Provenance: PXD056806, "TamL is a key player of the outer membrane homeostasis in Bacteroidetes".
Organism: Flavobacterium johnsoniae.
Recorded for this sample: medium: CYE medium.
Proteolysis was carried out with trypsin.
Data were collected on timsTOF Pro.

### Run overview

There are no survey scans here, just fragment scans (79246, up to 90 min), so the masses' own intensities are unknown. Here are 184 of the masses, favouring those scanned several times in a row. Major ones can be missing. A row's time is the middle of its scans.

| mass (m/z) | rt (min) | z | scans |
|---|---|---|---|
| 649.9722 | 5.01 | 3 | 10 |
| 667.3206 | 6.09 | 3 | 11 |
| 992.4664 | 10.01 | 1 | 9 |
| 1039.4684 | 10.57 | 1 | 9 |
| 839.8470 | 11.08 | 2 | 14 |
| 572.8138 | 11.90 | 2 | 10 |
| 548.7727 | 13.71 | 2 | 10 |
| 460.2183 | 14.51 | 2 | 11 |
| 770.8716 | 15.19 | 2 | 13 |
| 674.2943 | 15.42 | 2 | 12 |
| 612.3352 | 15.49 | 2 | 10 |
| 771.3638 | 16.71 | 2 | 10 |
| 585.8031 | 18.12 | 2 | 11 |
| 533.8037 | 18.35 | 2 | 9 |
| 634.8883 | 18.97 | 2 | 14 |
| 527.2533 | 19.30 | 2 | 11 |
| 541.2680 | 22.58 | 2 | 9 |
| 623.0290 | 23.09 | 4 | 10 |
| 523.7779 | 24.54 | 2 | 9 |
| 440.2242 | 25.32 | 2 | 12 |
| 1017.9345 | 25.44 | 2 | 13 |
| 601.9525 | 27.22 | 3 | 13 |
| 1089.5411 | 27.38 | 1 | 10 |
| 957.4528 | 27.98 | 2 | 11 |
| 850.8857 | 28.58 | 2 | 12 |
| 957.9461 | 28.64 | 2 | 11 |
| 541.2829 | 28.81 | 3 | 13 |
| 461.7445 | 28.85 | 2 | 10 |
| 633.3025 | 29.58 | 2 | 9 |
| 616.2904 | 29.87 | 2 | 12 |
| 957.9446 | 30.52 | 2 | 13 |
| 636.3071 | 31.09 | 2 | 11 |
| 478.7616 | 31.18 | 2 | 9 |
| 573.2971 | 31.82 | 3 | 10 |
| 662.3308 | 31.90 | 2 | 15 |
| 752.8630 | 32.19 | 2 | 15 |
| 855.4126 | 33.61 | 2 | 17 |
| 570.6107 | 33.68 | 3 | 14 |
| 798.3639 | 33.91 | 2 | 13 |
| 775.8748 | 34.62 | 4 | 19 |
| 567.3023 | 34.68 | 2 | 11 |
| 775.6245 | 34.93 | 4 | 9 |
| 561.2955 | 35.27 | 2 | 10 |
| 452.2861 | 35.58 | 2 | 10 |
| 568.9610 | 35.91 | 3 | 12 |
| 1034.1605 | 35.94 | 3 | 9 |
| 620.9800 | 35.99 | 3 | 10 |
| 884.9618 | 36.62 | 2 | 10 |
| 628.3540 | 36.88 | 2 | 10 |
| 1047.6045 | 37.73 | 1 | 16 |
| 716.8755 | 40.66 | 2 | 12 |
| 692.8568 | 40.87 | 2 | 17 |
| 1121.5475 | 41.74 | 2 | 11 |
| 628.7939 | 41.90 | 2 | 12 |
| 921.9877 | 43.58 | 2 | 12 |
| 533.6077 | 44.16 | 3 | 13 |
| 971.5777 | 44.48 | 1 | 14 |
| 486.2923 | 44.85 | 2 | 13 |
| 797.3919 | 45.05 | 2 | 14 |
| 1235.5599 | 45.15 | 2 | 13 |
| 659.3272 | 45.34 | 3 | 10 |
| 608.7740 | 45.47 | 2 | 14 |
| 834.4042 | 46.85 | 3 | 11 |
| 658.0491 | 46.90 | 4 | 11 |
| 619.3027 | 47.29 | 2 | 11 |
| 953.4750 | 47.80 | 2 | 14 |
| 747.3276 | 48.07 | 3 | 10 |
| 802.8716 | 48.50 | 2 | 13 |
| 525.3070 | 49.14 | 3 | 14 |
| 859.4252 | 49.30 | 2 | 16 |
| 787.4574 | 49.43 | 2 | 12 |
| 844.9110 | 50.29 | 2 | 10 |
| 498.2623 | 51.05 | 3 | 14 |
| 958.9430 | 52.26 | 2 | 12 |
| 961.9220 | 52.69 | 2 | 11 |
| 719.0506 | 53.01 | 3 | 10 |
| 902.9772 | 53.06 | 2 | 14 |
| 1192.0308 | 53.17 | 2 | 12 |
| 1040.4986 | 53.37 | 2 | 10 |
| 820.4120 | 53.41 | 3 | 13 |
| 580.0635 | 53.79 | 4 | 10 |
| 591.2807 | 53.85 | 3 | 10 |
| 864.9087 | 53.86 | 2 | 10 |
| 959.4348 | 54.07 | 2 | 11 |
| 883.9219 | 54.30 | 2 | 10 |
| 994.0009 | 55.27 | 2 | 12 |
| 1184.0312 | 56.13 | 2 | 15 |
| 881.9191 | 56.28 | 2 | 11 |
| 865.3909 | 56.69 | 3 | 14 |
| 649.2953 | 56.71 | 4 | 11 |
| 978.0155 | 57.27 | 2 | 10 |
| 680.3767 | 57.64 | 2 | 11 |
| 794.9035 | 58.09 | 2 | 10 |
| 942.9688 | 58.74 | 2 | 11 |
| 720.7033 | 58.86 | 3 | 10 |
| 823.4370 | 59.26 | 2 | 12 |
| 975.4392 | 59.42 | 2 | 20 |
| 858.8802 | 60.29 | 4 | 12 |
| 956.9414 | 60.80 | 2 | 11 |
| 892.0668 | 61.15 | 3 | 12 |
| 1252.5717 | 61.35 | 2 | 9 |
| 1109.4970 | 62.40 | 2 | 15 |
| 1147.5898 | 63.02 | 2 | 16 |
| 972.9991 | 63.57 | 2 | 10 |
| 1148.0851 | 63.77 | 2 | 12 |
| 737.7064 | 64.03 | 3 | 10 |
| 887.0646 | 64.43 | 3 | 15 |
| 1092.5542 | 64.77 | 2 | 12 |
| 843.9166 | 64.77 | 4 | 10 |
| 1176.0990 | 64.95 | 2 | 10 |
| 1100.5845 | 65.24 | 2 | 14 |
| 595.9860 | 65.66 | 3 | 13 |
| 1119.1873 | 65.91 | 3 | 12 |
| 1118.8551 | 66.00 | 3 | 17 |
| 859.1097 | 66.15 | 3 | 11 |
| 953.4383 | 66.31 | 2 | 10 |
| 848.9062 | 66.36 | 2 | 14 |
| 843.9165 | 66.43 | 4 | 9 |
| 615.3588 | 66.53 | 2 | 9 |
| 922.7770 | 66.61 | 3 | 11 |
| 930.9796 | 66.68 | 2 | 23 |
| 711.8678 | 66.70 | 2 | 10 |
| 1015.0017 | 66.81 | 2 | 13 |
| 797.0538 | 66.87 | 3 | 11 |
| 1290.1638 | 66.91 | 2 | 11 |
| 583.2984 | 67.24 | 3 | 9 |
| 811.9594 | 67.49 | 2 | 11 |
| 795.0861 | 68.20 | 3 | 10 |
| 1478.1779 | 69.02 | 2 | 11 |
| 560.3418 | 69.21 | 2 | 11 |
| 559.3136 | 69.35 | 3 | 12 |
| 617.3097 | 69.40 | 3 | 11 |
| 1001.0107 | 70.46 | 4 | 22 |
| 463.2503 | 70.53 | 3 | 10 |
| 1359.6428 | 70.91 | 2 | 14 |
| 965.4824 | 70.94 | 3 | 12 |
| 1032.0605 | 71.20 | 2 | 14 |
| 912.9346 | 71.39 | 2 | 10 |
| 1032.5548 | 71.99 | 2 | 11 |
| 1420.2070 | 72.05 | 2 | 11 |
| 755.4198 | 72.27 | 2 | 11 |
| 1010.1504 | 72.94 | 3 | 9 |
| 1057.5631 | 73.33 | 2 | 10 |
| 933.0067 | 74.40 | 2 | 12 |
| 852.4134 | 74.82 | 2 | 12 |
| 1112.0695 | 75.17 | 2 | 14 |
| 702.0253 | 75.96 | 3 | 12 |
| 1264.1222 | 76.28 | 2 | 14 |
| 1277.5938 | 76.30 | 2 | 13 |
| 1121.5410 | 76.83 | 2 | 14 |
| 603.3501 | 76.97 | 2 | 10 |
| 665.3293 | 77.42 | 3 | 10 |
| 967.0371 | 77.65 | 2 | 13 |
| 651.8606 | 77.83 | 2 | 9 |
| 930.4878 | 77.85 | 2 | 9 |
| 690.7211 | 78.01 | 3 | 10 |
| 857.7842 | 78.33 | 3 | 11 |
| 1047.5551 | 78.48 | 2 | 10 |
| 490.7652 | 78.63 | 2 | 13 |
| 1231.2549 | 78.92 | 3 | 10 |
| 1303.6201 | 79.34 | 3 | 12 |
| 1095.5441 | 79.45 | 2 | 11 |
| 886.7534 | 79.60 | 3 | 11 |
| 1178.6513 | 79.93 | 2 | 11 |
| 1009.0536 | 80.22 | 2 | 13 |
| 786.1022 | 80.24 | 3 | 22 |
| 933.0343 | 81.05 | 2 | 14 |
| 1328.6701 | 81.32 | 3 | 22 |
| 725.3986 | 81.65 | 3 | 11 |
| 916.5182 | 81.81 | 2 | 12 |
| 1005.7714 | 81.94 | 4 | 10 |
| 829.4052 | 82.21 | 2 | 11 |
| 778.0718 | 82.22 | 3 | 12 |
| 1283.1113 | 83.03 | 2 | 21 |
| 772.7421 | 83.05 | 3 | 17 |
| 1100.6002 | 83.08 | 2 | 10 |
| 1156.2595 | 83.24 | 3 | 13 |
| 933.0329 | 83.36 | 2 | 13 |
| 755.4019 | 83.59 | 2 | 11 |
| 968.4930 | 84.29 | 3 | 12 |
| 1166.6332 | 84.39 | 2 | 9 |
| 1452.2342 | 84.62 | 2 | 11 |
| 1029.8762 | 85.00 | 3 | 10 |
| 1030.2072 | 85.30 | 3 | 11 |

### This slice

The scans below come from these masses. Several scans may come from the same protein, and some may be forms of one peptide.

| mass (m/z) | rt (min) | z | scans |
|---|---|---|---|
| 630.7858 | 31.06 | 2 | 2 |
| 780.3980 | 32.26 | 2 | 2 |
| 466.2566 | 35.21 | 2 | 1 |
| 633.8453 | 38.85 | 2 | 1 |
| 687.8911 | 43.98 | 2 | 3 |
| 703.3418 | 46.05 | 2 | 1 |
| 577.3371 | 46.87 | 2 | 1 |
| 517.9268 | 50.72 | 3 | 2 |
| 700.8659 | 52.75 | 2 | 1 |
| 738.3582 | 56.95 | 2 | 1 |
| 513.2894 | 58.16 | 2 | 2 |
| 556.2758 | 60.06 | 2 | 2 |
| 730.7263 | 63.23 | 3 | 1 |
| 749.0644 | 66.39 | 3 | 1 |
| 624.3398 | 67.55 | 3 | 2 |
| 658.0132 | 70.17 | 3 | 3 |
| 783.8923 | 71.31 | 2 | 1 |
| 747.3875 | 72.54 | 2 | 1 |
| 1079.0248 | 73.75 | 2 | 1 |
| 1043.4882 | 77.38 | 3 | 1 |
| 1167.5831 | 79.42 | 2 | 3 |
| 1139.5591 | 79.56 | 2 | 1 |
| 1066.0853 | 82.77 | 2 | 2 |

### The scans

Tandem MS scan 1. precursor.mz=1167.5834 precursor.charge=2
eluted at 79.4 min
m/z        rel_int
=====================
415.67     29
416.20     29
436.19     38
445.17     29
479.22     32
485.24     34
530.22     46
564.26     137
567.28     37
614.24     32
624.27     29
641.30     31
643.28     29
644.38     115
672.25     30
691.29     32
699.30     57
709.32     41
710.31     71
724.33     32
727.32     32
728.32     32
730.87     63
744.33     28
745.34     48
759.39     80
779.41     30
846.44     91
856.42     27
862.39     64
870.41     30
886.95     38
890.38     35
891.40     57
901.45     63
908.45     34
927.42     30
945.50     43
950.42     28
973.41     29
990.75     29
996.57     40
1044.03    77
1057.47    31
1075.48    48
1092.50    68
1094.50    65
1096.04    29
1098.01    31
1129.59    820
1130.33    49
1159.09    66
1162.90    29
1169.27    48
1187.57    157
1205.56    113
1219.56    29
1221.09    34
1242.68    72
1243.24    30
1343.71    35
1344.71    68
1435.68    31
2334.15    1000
Fragment annotation: 644.38 [y6], 846.44 [y8 +SD], 945.50 [y9 +V], 1129.59 [y11 +PS], 1242.68 [y12 +L], 1343.71 [y13 +T], 564.26 [b5], 727.32 [b6 +Y], 890.38 [b7 +Y], 1092.50 [b9 +TT], 1205.56 [b10 +L], 709.32 [b6-H2O], 973.41 [b8-H2O], 1187.57 [b10-H2O], 862.39 [a7], 1159.09 [precursor-NH3^2+], 2334.15 [precursor]
Suggested sequence: TFSLDYYTTLPSVSDPMGVIK
Chance of being right: 90%
Other possibilities: none found

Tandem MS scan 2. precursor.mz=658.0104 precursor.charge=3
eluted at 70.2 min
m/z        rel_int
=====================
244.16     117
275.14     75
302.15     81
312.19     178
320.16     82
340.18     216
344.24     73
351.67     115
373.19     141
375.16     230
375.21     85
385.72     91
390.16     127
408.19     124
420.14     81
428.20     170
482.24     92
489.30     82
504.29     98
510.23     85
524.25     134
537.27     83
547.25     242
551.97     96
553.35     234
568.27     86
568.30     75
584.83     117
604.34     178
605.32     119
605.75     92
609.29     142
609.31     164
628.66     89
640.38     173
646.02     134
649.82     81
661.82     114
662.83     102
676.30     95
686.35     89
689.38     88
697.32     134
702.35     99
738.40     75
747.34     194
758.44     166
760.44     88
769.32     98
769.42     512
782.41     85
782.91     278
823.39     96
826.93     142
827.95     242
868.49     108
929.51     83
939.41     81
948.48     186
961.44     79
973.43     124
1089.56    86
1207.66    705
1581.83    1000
Fragment annotation: 553.35 [y5], 640.38 [y6 +S], 769.42 [y7 +E], 868.49 [y8 +V], 1207.66 [y11 +PEL], 604.34 [y11^2+], 1581.83 [y14 +PNY], 826.93 [y15^2+ +A], 320.16 [b3 +AFT], 782.41 [y14-H2O^2+], 782.91 [y14-NH3^2+], 302.15 [b3-H2O], 373.19 [b4-H2O], 747.34 [b7-H2O], 973.43 [b9-H2O], 375.16 [internal PNY], 390.16 [internal YPE]
Suggested sequence: AFTAPNYPELVESGVHLK
Chance of being right: 90%
Other possibilities: none found

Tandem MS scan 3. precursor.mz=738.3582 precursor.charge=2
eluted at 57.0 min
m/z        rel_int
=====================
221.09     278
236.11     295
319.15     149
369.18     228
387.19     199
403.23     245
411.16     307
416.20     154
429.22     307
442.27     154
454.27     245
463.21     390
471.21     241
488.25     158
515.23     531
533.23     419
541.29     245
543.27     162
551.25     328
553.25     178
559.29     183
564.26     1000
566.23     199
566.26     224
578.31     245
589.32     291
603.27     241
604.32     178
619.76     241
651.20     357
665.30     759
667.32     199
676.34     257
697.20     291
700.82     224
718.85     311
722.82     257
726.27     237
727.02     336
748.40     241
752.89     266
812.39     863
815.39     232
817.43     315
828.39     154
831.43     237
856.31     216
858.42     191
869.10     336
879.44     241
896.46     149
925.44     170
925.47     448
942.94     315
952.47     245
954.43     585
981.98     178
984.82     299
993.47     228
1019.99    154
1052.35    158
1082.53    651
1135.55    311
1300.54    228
Fragment annotation: nothing assigned
Suggested sequence: none found

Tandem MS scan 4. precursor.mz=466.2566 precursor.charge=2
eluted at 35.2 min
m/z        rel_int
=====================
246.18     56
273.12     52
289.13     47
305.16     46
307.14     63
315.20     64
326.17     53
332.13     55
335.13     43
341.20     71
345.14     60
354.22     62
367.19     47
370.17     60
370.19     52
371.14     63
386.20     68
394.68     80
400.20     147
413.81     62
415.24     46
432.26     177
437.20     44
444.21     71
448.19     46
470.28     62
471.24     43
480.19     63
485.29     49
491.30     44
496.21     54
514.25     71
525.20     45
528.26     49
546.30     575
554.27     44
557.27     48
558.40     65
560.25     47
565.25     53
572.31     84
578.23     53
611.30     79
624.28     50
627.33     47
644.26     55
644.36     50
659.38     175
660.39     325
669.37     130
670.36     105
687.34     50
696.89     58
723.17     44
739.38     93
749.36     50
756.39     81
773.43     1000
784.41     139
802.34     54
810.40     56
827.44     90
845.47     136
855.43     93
Fragment annotation: 246.18 [y2 +VK], 432.26 [y3 +W], 546.30 [y4 +N], 659.38 [y5 +I], 773.43 [y6 +N], 273.12 [b3 +SAN], 386.20 [b4 +I], 756.39 [y6-NH3], 827.44 [y7-NH3]
Suggested sequence: SANINWVK
Chance of being right: 99%
Other possibilities: none found

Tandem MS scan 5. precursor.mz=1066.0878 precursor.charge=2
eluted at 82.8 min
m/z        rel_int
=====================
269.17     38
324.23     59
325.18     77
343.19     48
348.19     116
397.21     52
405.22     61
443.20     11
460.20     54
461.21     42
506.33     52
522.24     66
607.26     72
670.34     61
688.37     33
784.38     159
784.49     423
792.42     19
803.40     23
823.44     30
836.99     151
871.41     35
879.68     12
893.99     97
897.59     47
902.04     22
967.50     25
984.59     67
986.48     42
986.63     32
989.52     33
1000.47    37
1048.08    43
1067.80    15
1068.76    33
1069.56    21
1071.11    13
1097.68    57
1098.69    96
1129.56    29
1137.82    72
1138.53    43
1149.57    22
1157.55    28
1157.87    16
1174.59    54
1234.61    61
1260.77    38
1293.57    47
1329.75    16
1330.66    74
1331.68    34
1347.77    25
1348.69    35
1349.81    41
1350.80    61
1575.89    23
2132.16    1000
Fragment annotation: 348.19 [y3 +NSK], 784.49 [y7], 897.59 [y8 +I], 1097.68 [y10 +LS], 1260.77 [y11 +Y], 1347.77 [y12 +S], 893.99 [y16^2+], 460.20 [b5], 670.34 [b7 +PL], 784.38 [b8 +N], 871.41 [b9 +S], 1234.61 [b12 +YLS], 1329.75 [y12-H2O], 1129.56 [b11-H2O], 1330.66 [b13-NH3], 324.23 [internal IPI], 325.18 [internal PLN], 688.37 [internal PLNSYL]
Suggested sequence: SSGLDPLNSYLSIPILINSK
Chance of being right: 90%
Other possibilities: none found

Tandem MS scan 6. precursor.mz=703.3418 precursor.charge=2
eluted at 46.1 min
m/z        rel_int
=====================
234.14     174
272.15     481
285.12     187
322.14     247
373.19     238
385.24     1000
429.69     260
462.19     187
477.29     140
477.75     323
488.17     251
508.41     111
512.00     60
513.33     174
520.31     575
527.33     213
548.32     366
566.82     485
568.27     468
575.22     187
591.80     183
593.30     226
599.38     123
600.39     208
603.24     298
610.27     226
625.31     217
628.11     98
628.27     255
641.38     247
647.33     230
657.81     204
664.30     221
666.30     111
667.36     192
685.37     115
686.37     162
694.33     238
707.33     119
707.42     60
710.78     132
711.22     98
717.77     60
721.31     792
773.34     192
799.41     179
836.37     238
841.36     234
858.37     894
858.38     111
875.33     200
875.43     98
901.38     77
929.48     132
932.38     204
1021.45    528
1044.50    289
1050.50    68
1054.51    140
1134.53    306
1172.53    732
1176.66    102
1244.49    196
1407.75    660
Fragment annotation: 664.30 [y5], 721.31 [y6 +G], 858.37 [y7 +H], 429.69 [y7^2+], 1021.45 [y8 +Y], 1134.53 [y9 +L], 385.24 [b4], 548.32 [b5 +Y], 685.37 [b6 +H], 1172.53 [b10], 841.36 [y7-NH3], 667.36 [b6-H2O], 520.31 [a5], 694.33 [precursor-H2O^2+]
Suggested sequence: TGLLYHGWDESK
Chance of being right: 99%
Other possibilities: none found

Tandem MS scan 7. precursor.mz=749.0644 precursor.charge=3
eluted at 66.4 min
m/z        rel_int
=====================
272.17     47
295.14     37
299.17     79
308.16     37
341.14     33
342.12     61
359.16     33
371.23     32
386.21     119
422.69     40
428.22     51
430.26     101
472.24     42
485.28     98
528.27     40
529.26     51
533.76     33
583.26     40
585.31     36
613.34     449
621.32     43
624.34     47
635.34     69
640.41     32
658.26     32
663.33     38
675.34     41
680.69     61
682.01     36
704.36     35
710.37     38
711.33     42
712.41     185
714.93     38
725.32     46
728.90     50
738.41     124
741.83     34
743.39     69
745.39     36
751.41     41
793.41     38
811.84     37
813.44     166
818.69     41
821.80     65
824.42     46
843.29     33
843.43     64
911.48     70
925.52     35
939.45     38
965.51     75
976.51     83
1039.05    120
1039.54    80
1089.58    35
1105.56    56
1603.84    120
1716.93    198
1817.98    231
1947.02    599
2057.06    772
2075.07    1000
Fragment annotation: 272.17 [y2 +PR], 386.21 [y3 +N], 485.28 [y4 +V], 613.34 [y5 +Q], 712.41 [y6 +V], 813.44 [y7 +T], 976.51 [y8 +Y], 1105.56 [y9 +E], 1603.84 [y13], 1716.93 [y14 +I], 1817.98 [y15 +T], 1947.02 [y16 +E], 2075.07 [y17 +Q], 299.17 [b3 +AVQ], 428.22 [b4 +E], 529.26 [b5 +T], 635.34 [b11^2+], 728.90 [y12-H2O^2+], 793.41 [y13-H2O^2+], 965.51 [y16-NH3^2+], 2057.06 [y17-H2O], 624.34 [b6-H2O], 743.39 [precursor-NH3^3+], 371.23 [internal LKE], 472.24 [internal QETI]
Suggested sequence: AVQETIEQLKEYTVQVNPR
Chance of being right: 99%
Other possibilities: none found

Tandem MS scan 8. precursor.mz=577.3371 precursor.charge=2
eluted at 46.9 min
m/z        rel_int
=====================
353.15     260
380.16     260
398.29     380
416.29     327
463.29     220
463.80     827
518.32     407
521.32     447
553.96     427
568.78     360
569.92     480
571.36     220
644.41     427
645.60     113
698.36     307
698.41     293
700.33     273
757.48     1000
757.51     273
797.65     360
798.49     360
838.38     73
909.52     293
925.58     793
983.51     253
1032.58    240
Fragment annotation: 416.29 [y3 +LRK], 644.41 [y5 +DI], 757.48 [y6 +L], 925.58 [y8 +PA], 463.29 [y8^2+], 398.29 [y3-H2O], 380.16 [b4-NH3]
Suggested sequence: NNPALDILRK
Chance of being right: 90%
Other possibilities: none found

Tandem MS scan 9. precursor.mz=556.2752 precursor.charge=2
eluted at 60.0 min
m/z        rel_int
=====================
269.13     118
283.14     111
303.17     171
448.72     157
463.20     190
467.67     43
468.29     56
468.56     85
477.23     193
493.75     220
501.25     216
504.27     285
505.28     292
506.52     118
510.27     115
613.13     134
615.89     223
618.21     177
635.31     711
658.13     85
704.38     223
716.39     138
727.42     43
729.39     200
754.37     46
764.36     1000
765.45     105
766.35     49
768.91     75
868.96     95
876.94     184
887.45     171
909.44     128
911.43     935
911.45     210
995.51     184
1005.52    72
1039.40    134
Fragment annotation: 504.27 [y4], 635.31 [y5 +M], 764.36 [y6 +E], 911.43 [y7 +F], 477.23 [b4]
Suggested sequence: SLFEMTVER
Chance of being right: 99%
Other possibilities: none found

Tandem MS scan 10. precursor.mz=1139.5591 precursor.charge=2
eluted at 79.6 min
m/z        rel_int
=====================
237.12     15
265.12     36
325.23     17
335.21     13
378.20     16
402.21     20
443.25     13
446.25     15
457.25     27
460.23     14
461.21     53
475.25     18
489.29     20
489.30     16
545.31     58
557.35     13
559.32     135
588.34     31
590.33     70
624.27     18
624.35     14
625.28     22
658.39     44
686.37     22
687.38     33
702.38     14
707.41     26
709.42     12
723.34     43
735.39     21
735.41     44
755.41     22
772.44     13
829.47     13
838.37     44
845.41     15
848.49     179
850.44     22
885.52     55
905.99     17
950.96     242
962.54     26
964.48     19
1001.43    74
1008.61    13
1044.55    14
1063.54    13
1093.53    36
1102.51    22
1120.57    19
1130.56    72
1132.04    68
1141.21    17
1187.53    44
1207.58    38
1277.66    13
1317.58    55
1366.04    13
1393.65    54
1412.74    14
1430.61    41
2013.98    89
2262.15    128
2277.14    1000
Fragment annotation: 461.21 [y4], 624.27 [y5 +Y], 723.34 [y6 +V], 838.37 [y7 +D], 1001.43 [y8 +Y], 1187.53 [y10 +SV], 1430.61 [y12 +NE], 950.96 [y16^2+], 2013.98 [y17 +L], 265.12 [b2 +TY], 378.20 [b3 +L], 475.25 [b4 +P], 588.34 [b5 +I], 735.41 [b6 +F], 848.49 [b7 +I], 962.54 [b8 +N], 1277.66 [b11 +ESV], 457.25 [b4-H2O], 237.12 [a2], 707.41 [a6], 1130.56 [precursor-H2O^2+]
Suggested sequence: TYLPIFINESVYDVYGDNR
Chance of being right: 99%
Other possibilities: none found
Probable co-eluting peptide: IGFQVLNLWNENYQPVTSR/2 at m/z 1139.59, with 545.31 [b5], 559.32 [y5], 658.39 [b6], 687.38 [y6], 850.44 [y7], 885.52 [b8], 964.48 [y8], 1093.53 [y9], 1393.65 [y11]

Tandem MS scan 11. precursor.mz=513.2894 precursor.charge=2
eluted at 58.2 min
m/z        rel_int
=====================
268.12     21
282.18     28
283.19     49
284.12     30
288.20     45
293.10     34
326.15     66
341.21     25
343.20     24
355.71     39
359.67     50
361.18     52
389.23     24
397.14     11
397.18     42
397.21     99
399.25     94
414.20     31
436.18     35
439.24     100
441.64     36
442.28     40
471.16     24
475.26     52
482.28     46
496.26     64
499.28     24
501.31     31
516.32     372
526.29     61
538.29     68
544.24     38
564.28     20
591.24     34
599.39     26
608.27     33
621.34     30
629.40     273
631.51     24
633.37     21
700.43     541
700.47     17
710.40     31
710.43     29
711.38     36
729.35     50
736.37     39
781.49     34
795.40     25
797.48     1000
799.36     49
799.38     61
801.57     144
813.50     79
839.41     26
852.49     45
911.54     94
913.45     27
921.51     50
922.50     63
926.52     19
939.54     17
Relative to scan 8, the neutral mass is about 128.10 Da lighter. Moved by the same mass, divided by the ion's charge: that scan's y5 to 516.32 (y4 here), y6 to 629.40 (y5 here), y8 to 797.48 (y7 here), y8^2+ to 399.25 (y7^2+ here).
Fragment annotation: 288.20 [y2 +LR], 516.32 [y4 +DI], 629.40 [y5 +L], 700.43 [y6 +A], 797.48 [y7 +P], 399.25 [y7^2+], 911.54 [y8 +N], 326.15 [b3 +NNP], 397.18 [b4 +A], 608.27 [b6-NH3], 282.18 [internal PAL], 397.21 [internal PALD]
Suggested sequence: NNPALDILR
Chance of being right: 99%
Other possibilities: none found

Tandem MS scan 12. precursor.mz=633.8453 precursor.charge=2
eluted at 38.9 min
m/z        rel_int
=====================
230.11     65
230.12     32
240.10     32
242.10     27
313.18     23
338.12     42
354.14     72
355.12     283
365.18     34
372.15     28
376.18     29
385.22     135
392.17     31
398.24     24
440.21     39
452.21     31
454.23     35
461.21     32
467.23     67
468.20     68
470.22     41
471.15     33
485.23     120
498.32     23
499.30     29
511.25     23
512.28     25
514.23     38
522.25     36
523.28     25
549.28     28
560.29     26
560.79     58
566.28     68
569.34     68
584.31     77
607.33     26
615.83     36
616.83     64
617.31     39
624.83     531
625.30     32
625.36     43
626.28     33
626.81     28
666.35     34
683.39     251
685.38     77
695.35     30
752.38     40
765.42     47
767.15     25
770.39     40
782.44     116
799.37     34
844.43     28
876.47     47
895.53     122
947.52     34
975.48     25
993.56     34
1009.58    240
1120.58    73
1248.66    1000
Fragment annotation: 385.22 [y3 +THK], 569.34 [y5 +AI], 683.39 [y6 +N], 782.44 [y7 +V], 895.53 [y8 +L], 1009.58 [y9 +N], 372.15 [b3 +QEN], 485.23 [b4 +L], 584.31 [b5 +V], 1120.58 [b10], 560.79 [b10^2+], 666.35 [y6-NH3], 765.42 [y7-NH3], 240.10 [b2-H2O], 354.14 [b3-H2O], 355.12 [b3-NH3], 467.23 [b4-H2O], 468.20 [b4-NH3], 230.11 [a2], 624.83 [precursor-H2O^2+], 398.24 [internal LVNA]
Suggested sequence: QENLVNAITHK
Chance of being right: 99%
Other possibilities: none found

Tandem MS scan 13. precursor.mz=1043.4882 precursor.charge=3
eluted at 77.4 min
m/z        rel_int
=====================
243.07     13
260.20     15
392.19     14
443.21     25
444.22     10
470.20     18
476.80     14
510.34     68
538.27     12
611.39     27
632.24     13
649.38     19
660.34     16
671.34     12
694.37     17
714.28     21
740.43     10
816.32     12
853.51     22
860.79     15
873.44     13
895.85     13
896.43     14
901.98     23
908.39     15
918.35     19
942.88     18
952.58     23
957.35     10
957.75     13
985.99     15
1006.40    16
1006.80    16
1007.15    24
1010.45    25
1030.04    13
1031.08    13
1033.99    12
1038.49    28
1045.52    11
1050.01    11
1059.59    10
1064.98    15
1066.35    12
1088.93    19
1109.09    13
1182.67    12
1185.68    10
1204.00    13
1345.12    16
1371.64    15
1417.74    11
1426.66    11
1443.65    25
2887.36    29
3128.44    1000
Fragment annotation: 260.20 [y2 +IK], 510.34 [y4 +HL], 611.39 [y5 +T], 740.43 [y6 +E], 853.51 [y7 +I], 952.58 [y8 +V], 476.80 [y8^2+], 1182.67 [y10 +TE], 901.98 [y15^2+], 1443.65 [y24^2+], 443.21 [b4], 816.32 [b7 +EDE], 714.28 [b12^2+], 1088.93 [b18^2+], 3128.44 [precursor]
Suggested sequence: IEAEEDEDEEHTENYITEVIETHLIK
Chance of being right: 90%
Other possibilities: none found

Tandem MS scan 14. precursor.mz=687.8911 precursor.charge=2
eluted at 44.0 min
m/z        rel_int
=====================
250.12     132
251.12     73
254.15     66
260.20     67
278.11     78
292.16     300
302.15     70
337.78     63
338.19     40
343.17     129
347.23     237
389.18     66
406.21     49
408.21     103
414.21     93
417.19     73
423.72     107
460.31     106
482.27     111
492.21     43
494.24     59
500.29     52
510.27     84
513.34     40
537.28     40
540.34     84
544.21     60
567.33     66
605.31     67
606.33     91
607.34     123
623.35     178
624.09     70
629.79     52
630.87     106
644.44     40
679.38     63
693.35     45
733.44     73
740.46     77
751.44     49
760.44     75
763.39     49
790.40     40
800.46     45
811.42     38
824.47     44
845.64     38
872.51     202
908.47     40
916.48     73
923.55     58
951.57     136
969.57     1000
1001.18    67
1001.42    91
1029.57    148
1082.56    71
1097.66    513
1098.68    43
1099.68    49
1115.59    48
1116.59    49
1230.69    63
Fragment annotation: 260.20 [y2 +LK], 347.23 [y3 +S], 460.31 [y4 +L], 872.51 [y8], 969.57 [y9 +P], 1097.66 [y10 +K], 630.87 [y11^2+ +Y], 278.11 [b2 +NY], 406.21 [b3 +K], 513.34 [y5-H2O], 740.46 [y7-H2O], 389.18 [b3-NH3], 414.21 [b7-NH3^2+], 606.33 [b11-NH3^2+], 250.12 [a2], 679.38 [precursor-NH3^2+], 292.16 [internal YK], 510.27 [internal PNNIA], 623.35 [internal PNNIAL]
Suggested sequence: NYKPNNIALSLK
Chance of being right: 99%
Other possibilities: none found

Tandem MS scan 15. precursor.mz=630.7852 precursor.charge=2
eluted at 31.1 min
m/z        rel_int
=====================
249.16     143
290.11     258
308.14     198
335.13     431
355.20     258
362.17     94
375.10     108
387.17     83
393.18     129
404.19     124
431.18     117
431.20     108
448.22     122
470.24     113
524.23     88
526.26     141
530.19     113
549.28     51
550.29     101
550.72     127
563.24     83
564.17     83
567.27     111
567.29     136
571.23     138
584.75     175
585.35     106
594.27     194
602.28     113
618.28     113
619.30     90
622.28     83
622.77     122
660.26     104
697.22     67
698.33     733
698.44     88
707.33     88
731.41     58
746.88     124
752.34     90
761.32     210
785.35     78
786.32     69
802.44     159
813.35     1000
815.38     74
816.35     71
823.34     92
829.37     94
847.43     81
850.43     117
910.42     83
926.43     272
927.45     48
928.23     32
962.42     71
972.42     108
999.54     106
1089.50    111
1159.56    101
Fragment annotation: 355.20 [y3 +AHK], 470.24 [y4 +D], 567.29 [y5 +P], 698.33 [y6 +M], 813.35 [y7 +D], 926.43 [y8 +L], 1089.50 [y9 +Y], 602.28 [y10^2+ +N], 335.13 [b3 +GNY], 448.22 [b4 +L], 563.24 [b5 +D], 549.28 [y5-H2O], 431.20 [b4-NH3], 622.28 [precursor-NH3^2+]
Suggested sequence: GNYLDMPDAHK
Chance of being right: 99%
Other possibilities: none found

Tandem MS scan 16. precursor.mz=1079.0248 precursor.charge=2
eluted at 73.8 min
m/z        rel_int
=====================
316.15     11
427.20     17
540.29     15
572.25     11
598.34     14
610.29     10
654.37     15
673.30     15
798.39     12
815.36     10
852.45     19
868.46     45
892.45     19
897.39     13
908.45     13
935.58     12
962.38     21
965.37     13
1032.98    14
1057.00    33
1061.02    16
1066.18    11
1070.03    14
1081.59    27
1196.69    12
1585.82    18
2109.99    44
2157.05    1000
Fragment annotation: 427.20 [y3 +HDR], 540.29 [y4 +L], 868.46 [y7 +SQL], 598.34 [y10^2+ +ITI], 1585.82 [y13 +TC(+57.02)E], 572.25 [b5], 673.30 [b6 +T], 962.38 [b8 +C(+57.02)E], 1070.03 [precursor-H2O^2+], 2157.05 [precursor]
Suggested sequence: IEDVDTC(+57.02)EITISQLLHDR
Chance of being right: 90%
Other possibilities: none found

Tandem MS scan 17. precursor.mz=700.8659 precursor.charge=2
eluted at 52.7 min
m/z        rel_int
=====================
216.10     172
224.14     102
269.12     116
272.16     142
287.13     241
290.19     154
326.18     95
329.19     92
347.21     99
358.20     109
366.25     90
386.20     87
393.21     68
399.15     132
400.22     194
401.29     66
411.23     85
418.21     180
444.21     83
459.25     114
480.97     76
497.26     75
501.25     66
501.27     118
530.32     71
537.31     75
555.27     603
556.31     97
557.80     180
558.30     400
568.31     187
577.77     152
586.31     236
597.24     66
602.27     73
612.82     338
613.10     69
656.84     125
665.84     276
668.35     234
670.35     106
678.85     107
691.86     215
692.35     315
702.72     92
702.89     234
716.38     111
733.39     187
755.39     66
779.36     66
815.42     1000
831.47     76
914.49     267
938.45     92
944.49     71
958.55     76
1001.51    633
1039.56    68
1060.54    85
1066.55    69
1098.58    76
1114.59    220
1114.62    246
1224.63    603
Fragment annotation: 418.21 [y4], 555.27 [y5 +H], 668.35 [y6 +L], 815.42 [y7 +F], 914.49 [y8 +V], 1001.51 [y9 +S], 501.27 [y9^2+], 1114.59 [y10 +L], 557.80 [y10^2+], 287.13 [b3 +ASQ], 400.22 [b4 +L], 586.31 [b6 +SV], 733.39 [b7 +F], 1224.63 [y11-H2O], 612.82 [y11-H2O^2+], 656.84 [y12-NH3^2+], 568.31 [b6-H2O], 691.86 [precursor-H2O^2+], 692.35 [precursor-NH3^2+], 216.10 [internal SQ]
Suggested sequence: ASQLSVFLHGEGR
Chance of being right: 99%
Other possibilities: none found

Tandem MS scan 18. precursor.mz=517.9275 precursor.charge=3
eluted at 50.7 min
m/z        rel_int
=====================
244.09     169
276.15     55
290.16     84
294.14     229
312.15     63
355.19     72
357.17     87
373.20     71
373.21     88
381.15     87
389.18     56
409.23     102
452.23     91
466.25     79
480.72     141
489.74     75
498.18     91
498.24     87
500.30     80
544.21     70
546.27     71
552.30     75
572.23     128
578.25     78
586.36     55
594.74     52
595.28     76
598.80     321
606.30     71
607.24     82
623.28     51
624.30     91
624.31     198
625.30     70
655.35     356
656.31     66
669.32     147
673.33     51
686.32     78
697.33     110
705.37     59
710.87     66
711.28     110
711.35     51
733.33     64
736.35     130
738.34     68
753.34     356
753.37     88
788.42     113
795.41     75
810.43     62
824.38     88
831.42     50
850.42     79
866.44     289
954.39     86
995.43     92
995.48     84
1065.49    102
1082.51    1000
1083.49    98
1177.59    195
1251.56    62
Fragment annotation: 373.21 [y3 +PEK], 624.31 [y5 +NH], 753.34 [y6 +E], 866.44 [y7 +L], 995.48 [y8 +E], 498.24 [y8^2+], 1082.51 [y9 +S], 244.09 [b2 +DQ], 357.17 [b3 +I], 606.30 [y5-H2O], 1065.49 [y9-NH3], 1177.59 [y10-H2O], 669.32 [b6-NH3]
Suggested sequence: DQILSELENHPEK
Chance of being right: 99%
Other possibilities: none found

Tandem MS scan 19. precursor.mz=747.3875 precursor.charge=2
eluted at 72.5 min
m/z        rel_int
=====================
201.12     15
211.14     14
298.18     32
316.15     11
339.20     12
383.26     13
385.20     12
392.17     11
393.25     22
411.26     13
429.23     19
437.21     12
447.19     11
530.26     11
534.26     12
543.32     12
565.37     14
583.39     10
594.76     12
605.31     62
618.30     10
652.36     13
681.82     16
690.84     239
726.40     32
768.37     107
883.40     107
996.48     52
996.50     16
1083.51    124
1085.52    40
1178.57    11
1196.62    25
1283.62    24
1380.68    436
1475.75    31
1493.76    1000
Fragment annotation: 534.26 [y4], 605.31 [y5 +A], 768.37 [y6 +Y], 883.40 [y7 +D], 996.48 [y8 +I], 1083.51 [y9 +S], 1283.62 [y11 +SI], 1380.68 [y12 +P], 690.84 [y12^2+], 211.14 [b2 +IP], 298.18 [b3 +S], 411.26 [b4 +I], 726.40 [b7 +SID], 1178.57 [y10-H2O], 393.25 [b4-H2O], 383.26 [a4], 1493.76 [precursor], 201.12 [internal SI], 316.15 [internal SID], 429.23 [internal ISID]
Suggested sequence: IPSISIDYAVMER
Chance of being right: 99%
Other possibilities: none found

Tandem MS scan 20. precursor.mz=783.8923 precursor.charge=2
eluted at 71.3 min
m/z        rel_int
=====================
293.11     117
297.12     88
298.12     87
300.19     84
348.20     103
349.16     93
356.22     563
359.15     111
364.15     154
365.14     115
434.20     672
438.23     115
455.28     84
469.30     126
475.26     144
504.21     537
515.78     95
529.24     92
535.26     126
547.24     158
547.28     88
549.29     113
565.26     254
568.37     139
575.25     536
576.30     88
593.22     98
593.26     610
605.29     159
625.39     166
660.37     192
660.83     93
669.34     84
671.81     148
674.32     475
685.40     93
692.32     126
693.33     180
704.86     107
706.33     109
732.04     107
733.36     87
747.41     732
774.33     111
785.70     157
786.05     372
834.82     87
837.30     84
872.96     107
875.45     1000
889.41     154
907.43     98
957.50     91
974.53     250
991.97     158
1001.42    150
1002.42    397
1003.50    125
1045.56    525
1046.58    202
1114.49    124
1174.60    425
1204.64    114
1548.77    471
Fragment annotation: 434.20 [y4], 547.28 [y5 +I], 660.37 [y6 +L], 747.41 [y7 +S], 875.45 [y8 +Q], 438.23 [y8^2+], 974.53 [y9 +V], 1045.56 [y10 +A], 1174.60 [y11 +E], 669.34 [y12^2+ +Y], 704.86 [y13^2+ +A], 593.26 [b6], 692.32 [b7 +V], 907.43 [b9 +QS], 957.50 [y9-NH3], 660.83 [y12-NH3^2+], 504.21 [b5-H2O], 575.25 [b6-H2O], 674.32 [b7-H2O], 889.41 [b9-H2O], 565.26 [a6], 293.11 [internal YE], 364.15 [internal AYE]
Suggested sequence: SAAYEAVQSLIDSGR
Chance of being right: 99%
Other possibilities: none found

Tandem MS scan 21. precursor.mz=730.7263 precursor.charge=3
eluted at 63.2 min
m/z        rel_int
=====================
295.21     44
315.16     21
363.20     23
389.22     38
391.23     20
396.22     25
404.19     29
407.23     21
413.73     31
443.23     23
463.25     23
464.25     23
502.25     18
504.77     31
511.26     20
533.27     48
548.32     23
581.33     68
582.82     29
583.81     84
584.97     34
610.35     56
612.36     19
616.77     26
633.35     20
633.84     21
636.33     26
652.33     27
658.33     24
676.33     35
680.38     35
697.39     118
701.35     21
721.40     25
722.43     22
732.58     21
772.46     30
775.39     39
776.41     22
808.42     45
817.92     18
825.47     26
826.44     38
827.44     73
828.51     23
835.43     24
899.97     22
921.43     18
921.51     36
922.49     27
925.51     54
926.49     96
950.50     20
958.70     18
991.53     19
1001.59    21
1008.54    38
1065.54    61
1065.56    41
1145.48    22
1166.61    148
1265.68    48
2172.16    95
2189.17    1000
Fragment annotation: nothing assigned
Suggested sequence: unknown

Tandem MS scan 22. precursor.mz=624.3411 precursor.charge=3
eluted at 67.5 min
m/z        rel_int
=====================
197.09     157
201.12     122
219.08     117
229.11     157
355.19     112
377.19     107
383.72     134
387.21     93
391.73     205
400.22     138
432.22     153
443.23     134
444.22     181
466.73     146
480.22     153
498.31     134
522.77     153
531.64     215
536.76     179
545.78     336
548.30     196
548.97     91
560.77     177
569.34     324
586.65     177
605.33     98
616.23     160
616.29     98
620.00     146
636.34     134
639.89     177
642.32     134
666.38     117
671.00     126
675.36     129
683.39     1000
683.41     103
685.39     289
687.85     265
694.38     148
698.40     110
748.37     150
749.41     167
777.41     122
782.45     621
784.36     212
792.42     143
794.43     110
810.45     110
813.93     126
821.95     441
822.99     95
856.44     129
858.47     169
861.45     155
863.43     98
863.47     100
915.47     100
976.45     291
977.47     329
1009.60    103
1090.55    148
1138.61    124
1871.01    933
Against scan 12, the neutral mass is about 604.33 Da heavier. Recurring here: that scan's y5, y6 and y7.
Fragment annotation: 498.31 [y4], 569.34 [y5 +A], 683.39 [y6 +N], 782.45 [y7 +V], 391.73 [y7^2+], 1138.61 [y10 +ENL], 821.95 [y14^2+], 548.30 [y14^3+], 229.11 [b2 +DL], 605.33 [b5 +FTK], 794.43 [b14^2+], 480.22 [b8-NH3^2+], 536.76 [b9-NH3^2+], 201.12 [a2], 1871.01 [precursor], 400.22 [internal NAIT]
Suggested sequence: DLFTKQENLVNAITHK
Chance of being right: 99%
Other possibilities: none found

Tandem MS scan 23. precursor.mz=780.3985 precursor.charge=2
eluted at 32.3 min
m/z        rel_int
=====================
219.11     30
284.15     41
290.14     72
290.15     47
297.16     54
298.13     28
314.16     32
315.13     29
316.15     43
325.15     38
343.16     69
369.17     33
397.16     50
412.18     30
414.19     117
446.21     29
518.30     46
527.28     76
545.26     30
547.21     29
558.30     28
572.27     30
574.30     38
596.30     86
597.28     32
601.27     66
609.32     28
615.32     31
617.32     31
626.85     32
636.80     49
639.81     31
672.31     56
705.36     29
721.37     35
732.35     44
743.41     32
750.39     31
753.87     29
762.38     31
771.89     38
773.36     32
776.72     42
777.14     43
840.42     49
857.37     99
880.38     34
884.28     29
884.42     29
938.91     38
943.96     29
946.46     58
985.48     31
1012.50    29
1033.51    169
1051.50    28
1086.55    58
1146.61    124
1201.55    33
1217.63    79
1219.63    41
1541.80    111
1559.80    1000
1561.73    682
Fragment annotation: 518.30 [y4], 1033.51 [y9], 1146.61 [y10 +L], 1217.63 [y11 +A], 609.32 [y11^2+], 343.16 [b3 +ENV], 414.19 [b4 +A], 527.28 [b5 +L], 325.15 [b3-H2O], 596.30 [b6-H2O], 597.28 [b6-NH3], 771.89 [precursor-NH3^2+]
Suggested sequence: ENVALSIDEAKENK
Chance of being right: 90%
Other possibilities: none found

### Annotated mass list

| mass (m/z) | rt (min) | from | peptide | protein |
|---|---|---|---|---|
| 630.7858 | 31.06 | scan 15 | GNYLDMPDAHK | CarboxypepD_reg-like domain-containing protein (A0A1M5GLI3) |
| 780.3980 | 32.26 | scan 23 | ENVALSIDEAKENK | Helix-turn-helix domain-containing protein (A0A1M5H1C5) |
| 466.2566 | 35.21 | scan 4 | SANINWVK | CarboxypepD_reg-like domain-containing protein (A0A1M5GLI3) |
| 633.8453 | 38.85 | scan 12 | QENLVNAITHK | bshC |
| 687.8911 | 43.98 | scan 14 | NYKPNNIALSLK | Transcriptional regulator, LacI family (A0A1M6QQ19) |
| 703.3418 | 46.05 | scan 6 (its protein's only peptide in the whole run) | TGLLYHGWDESK | Unsaturated rhamnogalacturonyl hydrolase (A0A1M5QFC4) (rests on one peptide) |
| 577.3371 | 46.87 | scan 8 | NNPALDILRK | CarboxypepD_reg-like domain-containing protein (A0A1M5GLI3) |
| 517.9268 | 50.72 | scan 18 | DQILSELENHPEK | bshC |
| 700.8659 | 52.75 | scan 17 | ASQLSVFLHGEGR | kynU |
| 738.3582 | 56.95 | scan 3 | unknown | - |
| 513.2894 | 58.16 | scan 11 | NNPALDILR | CarboxypepD_reg-like domain-containing protein (A0A1M5GLI3) |
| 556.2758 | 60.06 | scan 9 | SLFEMTVER | Mannose-1-phosphate guanylyltransferase (GDP) (A5FN33) |
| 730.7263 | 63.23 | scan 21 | unknown | - |
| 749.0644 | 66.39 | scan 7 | AVQETIEQLKEYTVQVNPR | bshC |
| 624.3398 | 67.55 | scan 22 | DLFTKQENLVNAITHK | bshC |
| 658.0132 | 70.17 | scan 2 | AFTAPNYPELVESGVHLK | asparaginase (A0A1M5H2C4) |
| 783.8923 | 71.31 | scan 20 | SAAYEAVQSLIDSGR | Transcriptional regulator, LacI family (A0A1M6QQ19) |
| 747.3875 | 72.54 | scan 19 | IPSISIDYAVMER | Mannose-1-phosphate guanylyltransferase (GDP) (A5FN33) |
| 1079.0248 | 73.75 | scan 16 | IEDVDTC(+57.02)EITISQLLHDR | Transcriptional regulator, LacI family (A0A1M6QQ19) |
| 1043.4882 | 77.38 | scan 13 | IEAEEDEDEEHTENYITEVIETHLIK | Transcriptional regulator, LacI family (A0A1M6QQ19) |
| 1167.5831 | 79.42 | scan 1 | TFSLDYYTTLPSVSDPMGVIK | CarboxypepD_reg-like domain-containing protein (A0A1M5GLI3) |
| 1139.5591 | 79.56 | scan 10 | TYLPIFINESVYDVYGDNR | CarboxypepD_reg-like domain-containing protein (A0A1M5GLI3) |
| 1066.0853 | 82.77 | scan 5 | SSGLDPLNSYLSIPILINSK | Mevalonate kinase (A0A1M5GTC4) |

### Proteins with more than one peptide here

- Scans 1, 4, 8, 10, 11 and 15: 6 peptides of CarboxypepD_reg-like domain-containing protein (SAMN05444388_101465, A0A1M5GLI3). These scans cover residues 124-133, 193-211, 323-330, 598-618 and 820-830 of its 841 residues.
- Scans 7, 12, 18 and 22: 4 peptides of Putative cysteine ligase BshC (bshC, A5F9Z4). These scans cover residues 255-273, 307-319 and 393-408 of its 529 residues.
- Scans 9 and 19: 2 peptides of Mannose-1-phosphate guanylyltransferase (GDP) (Fjoh_0355, A5FN33). These scans cover residues 40-48 and 232-244 of its 335 residues.
- Scans 13, 14, 16 and 20: 4 peptides of Transcriptional regulator, LacI family (SAMN05444388_101541, A0A1M6QQ19). These scans cover residues 47-58, 170-184, 225-242 and 313-338 of its 343 residues.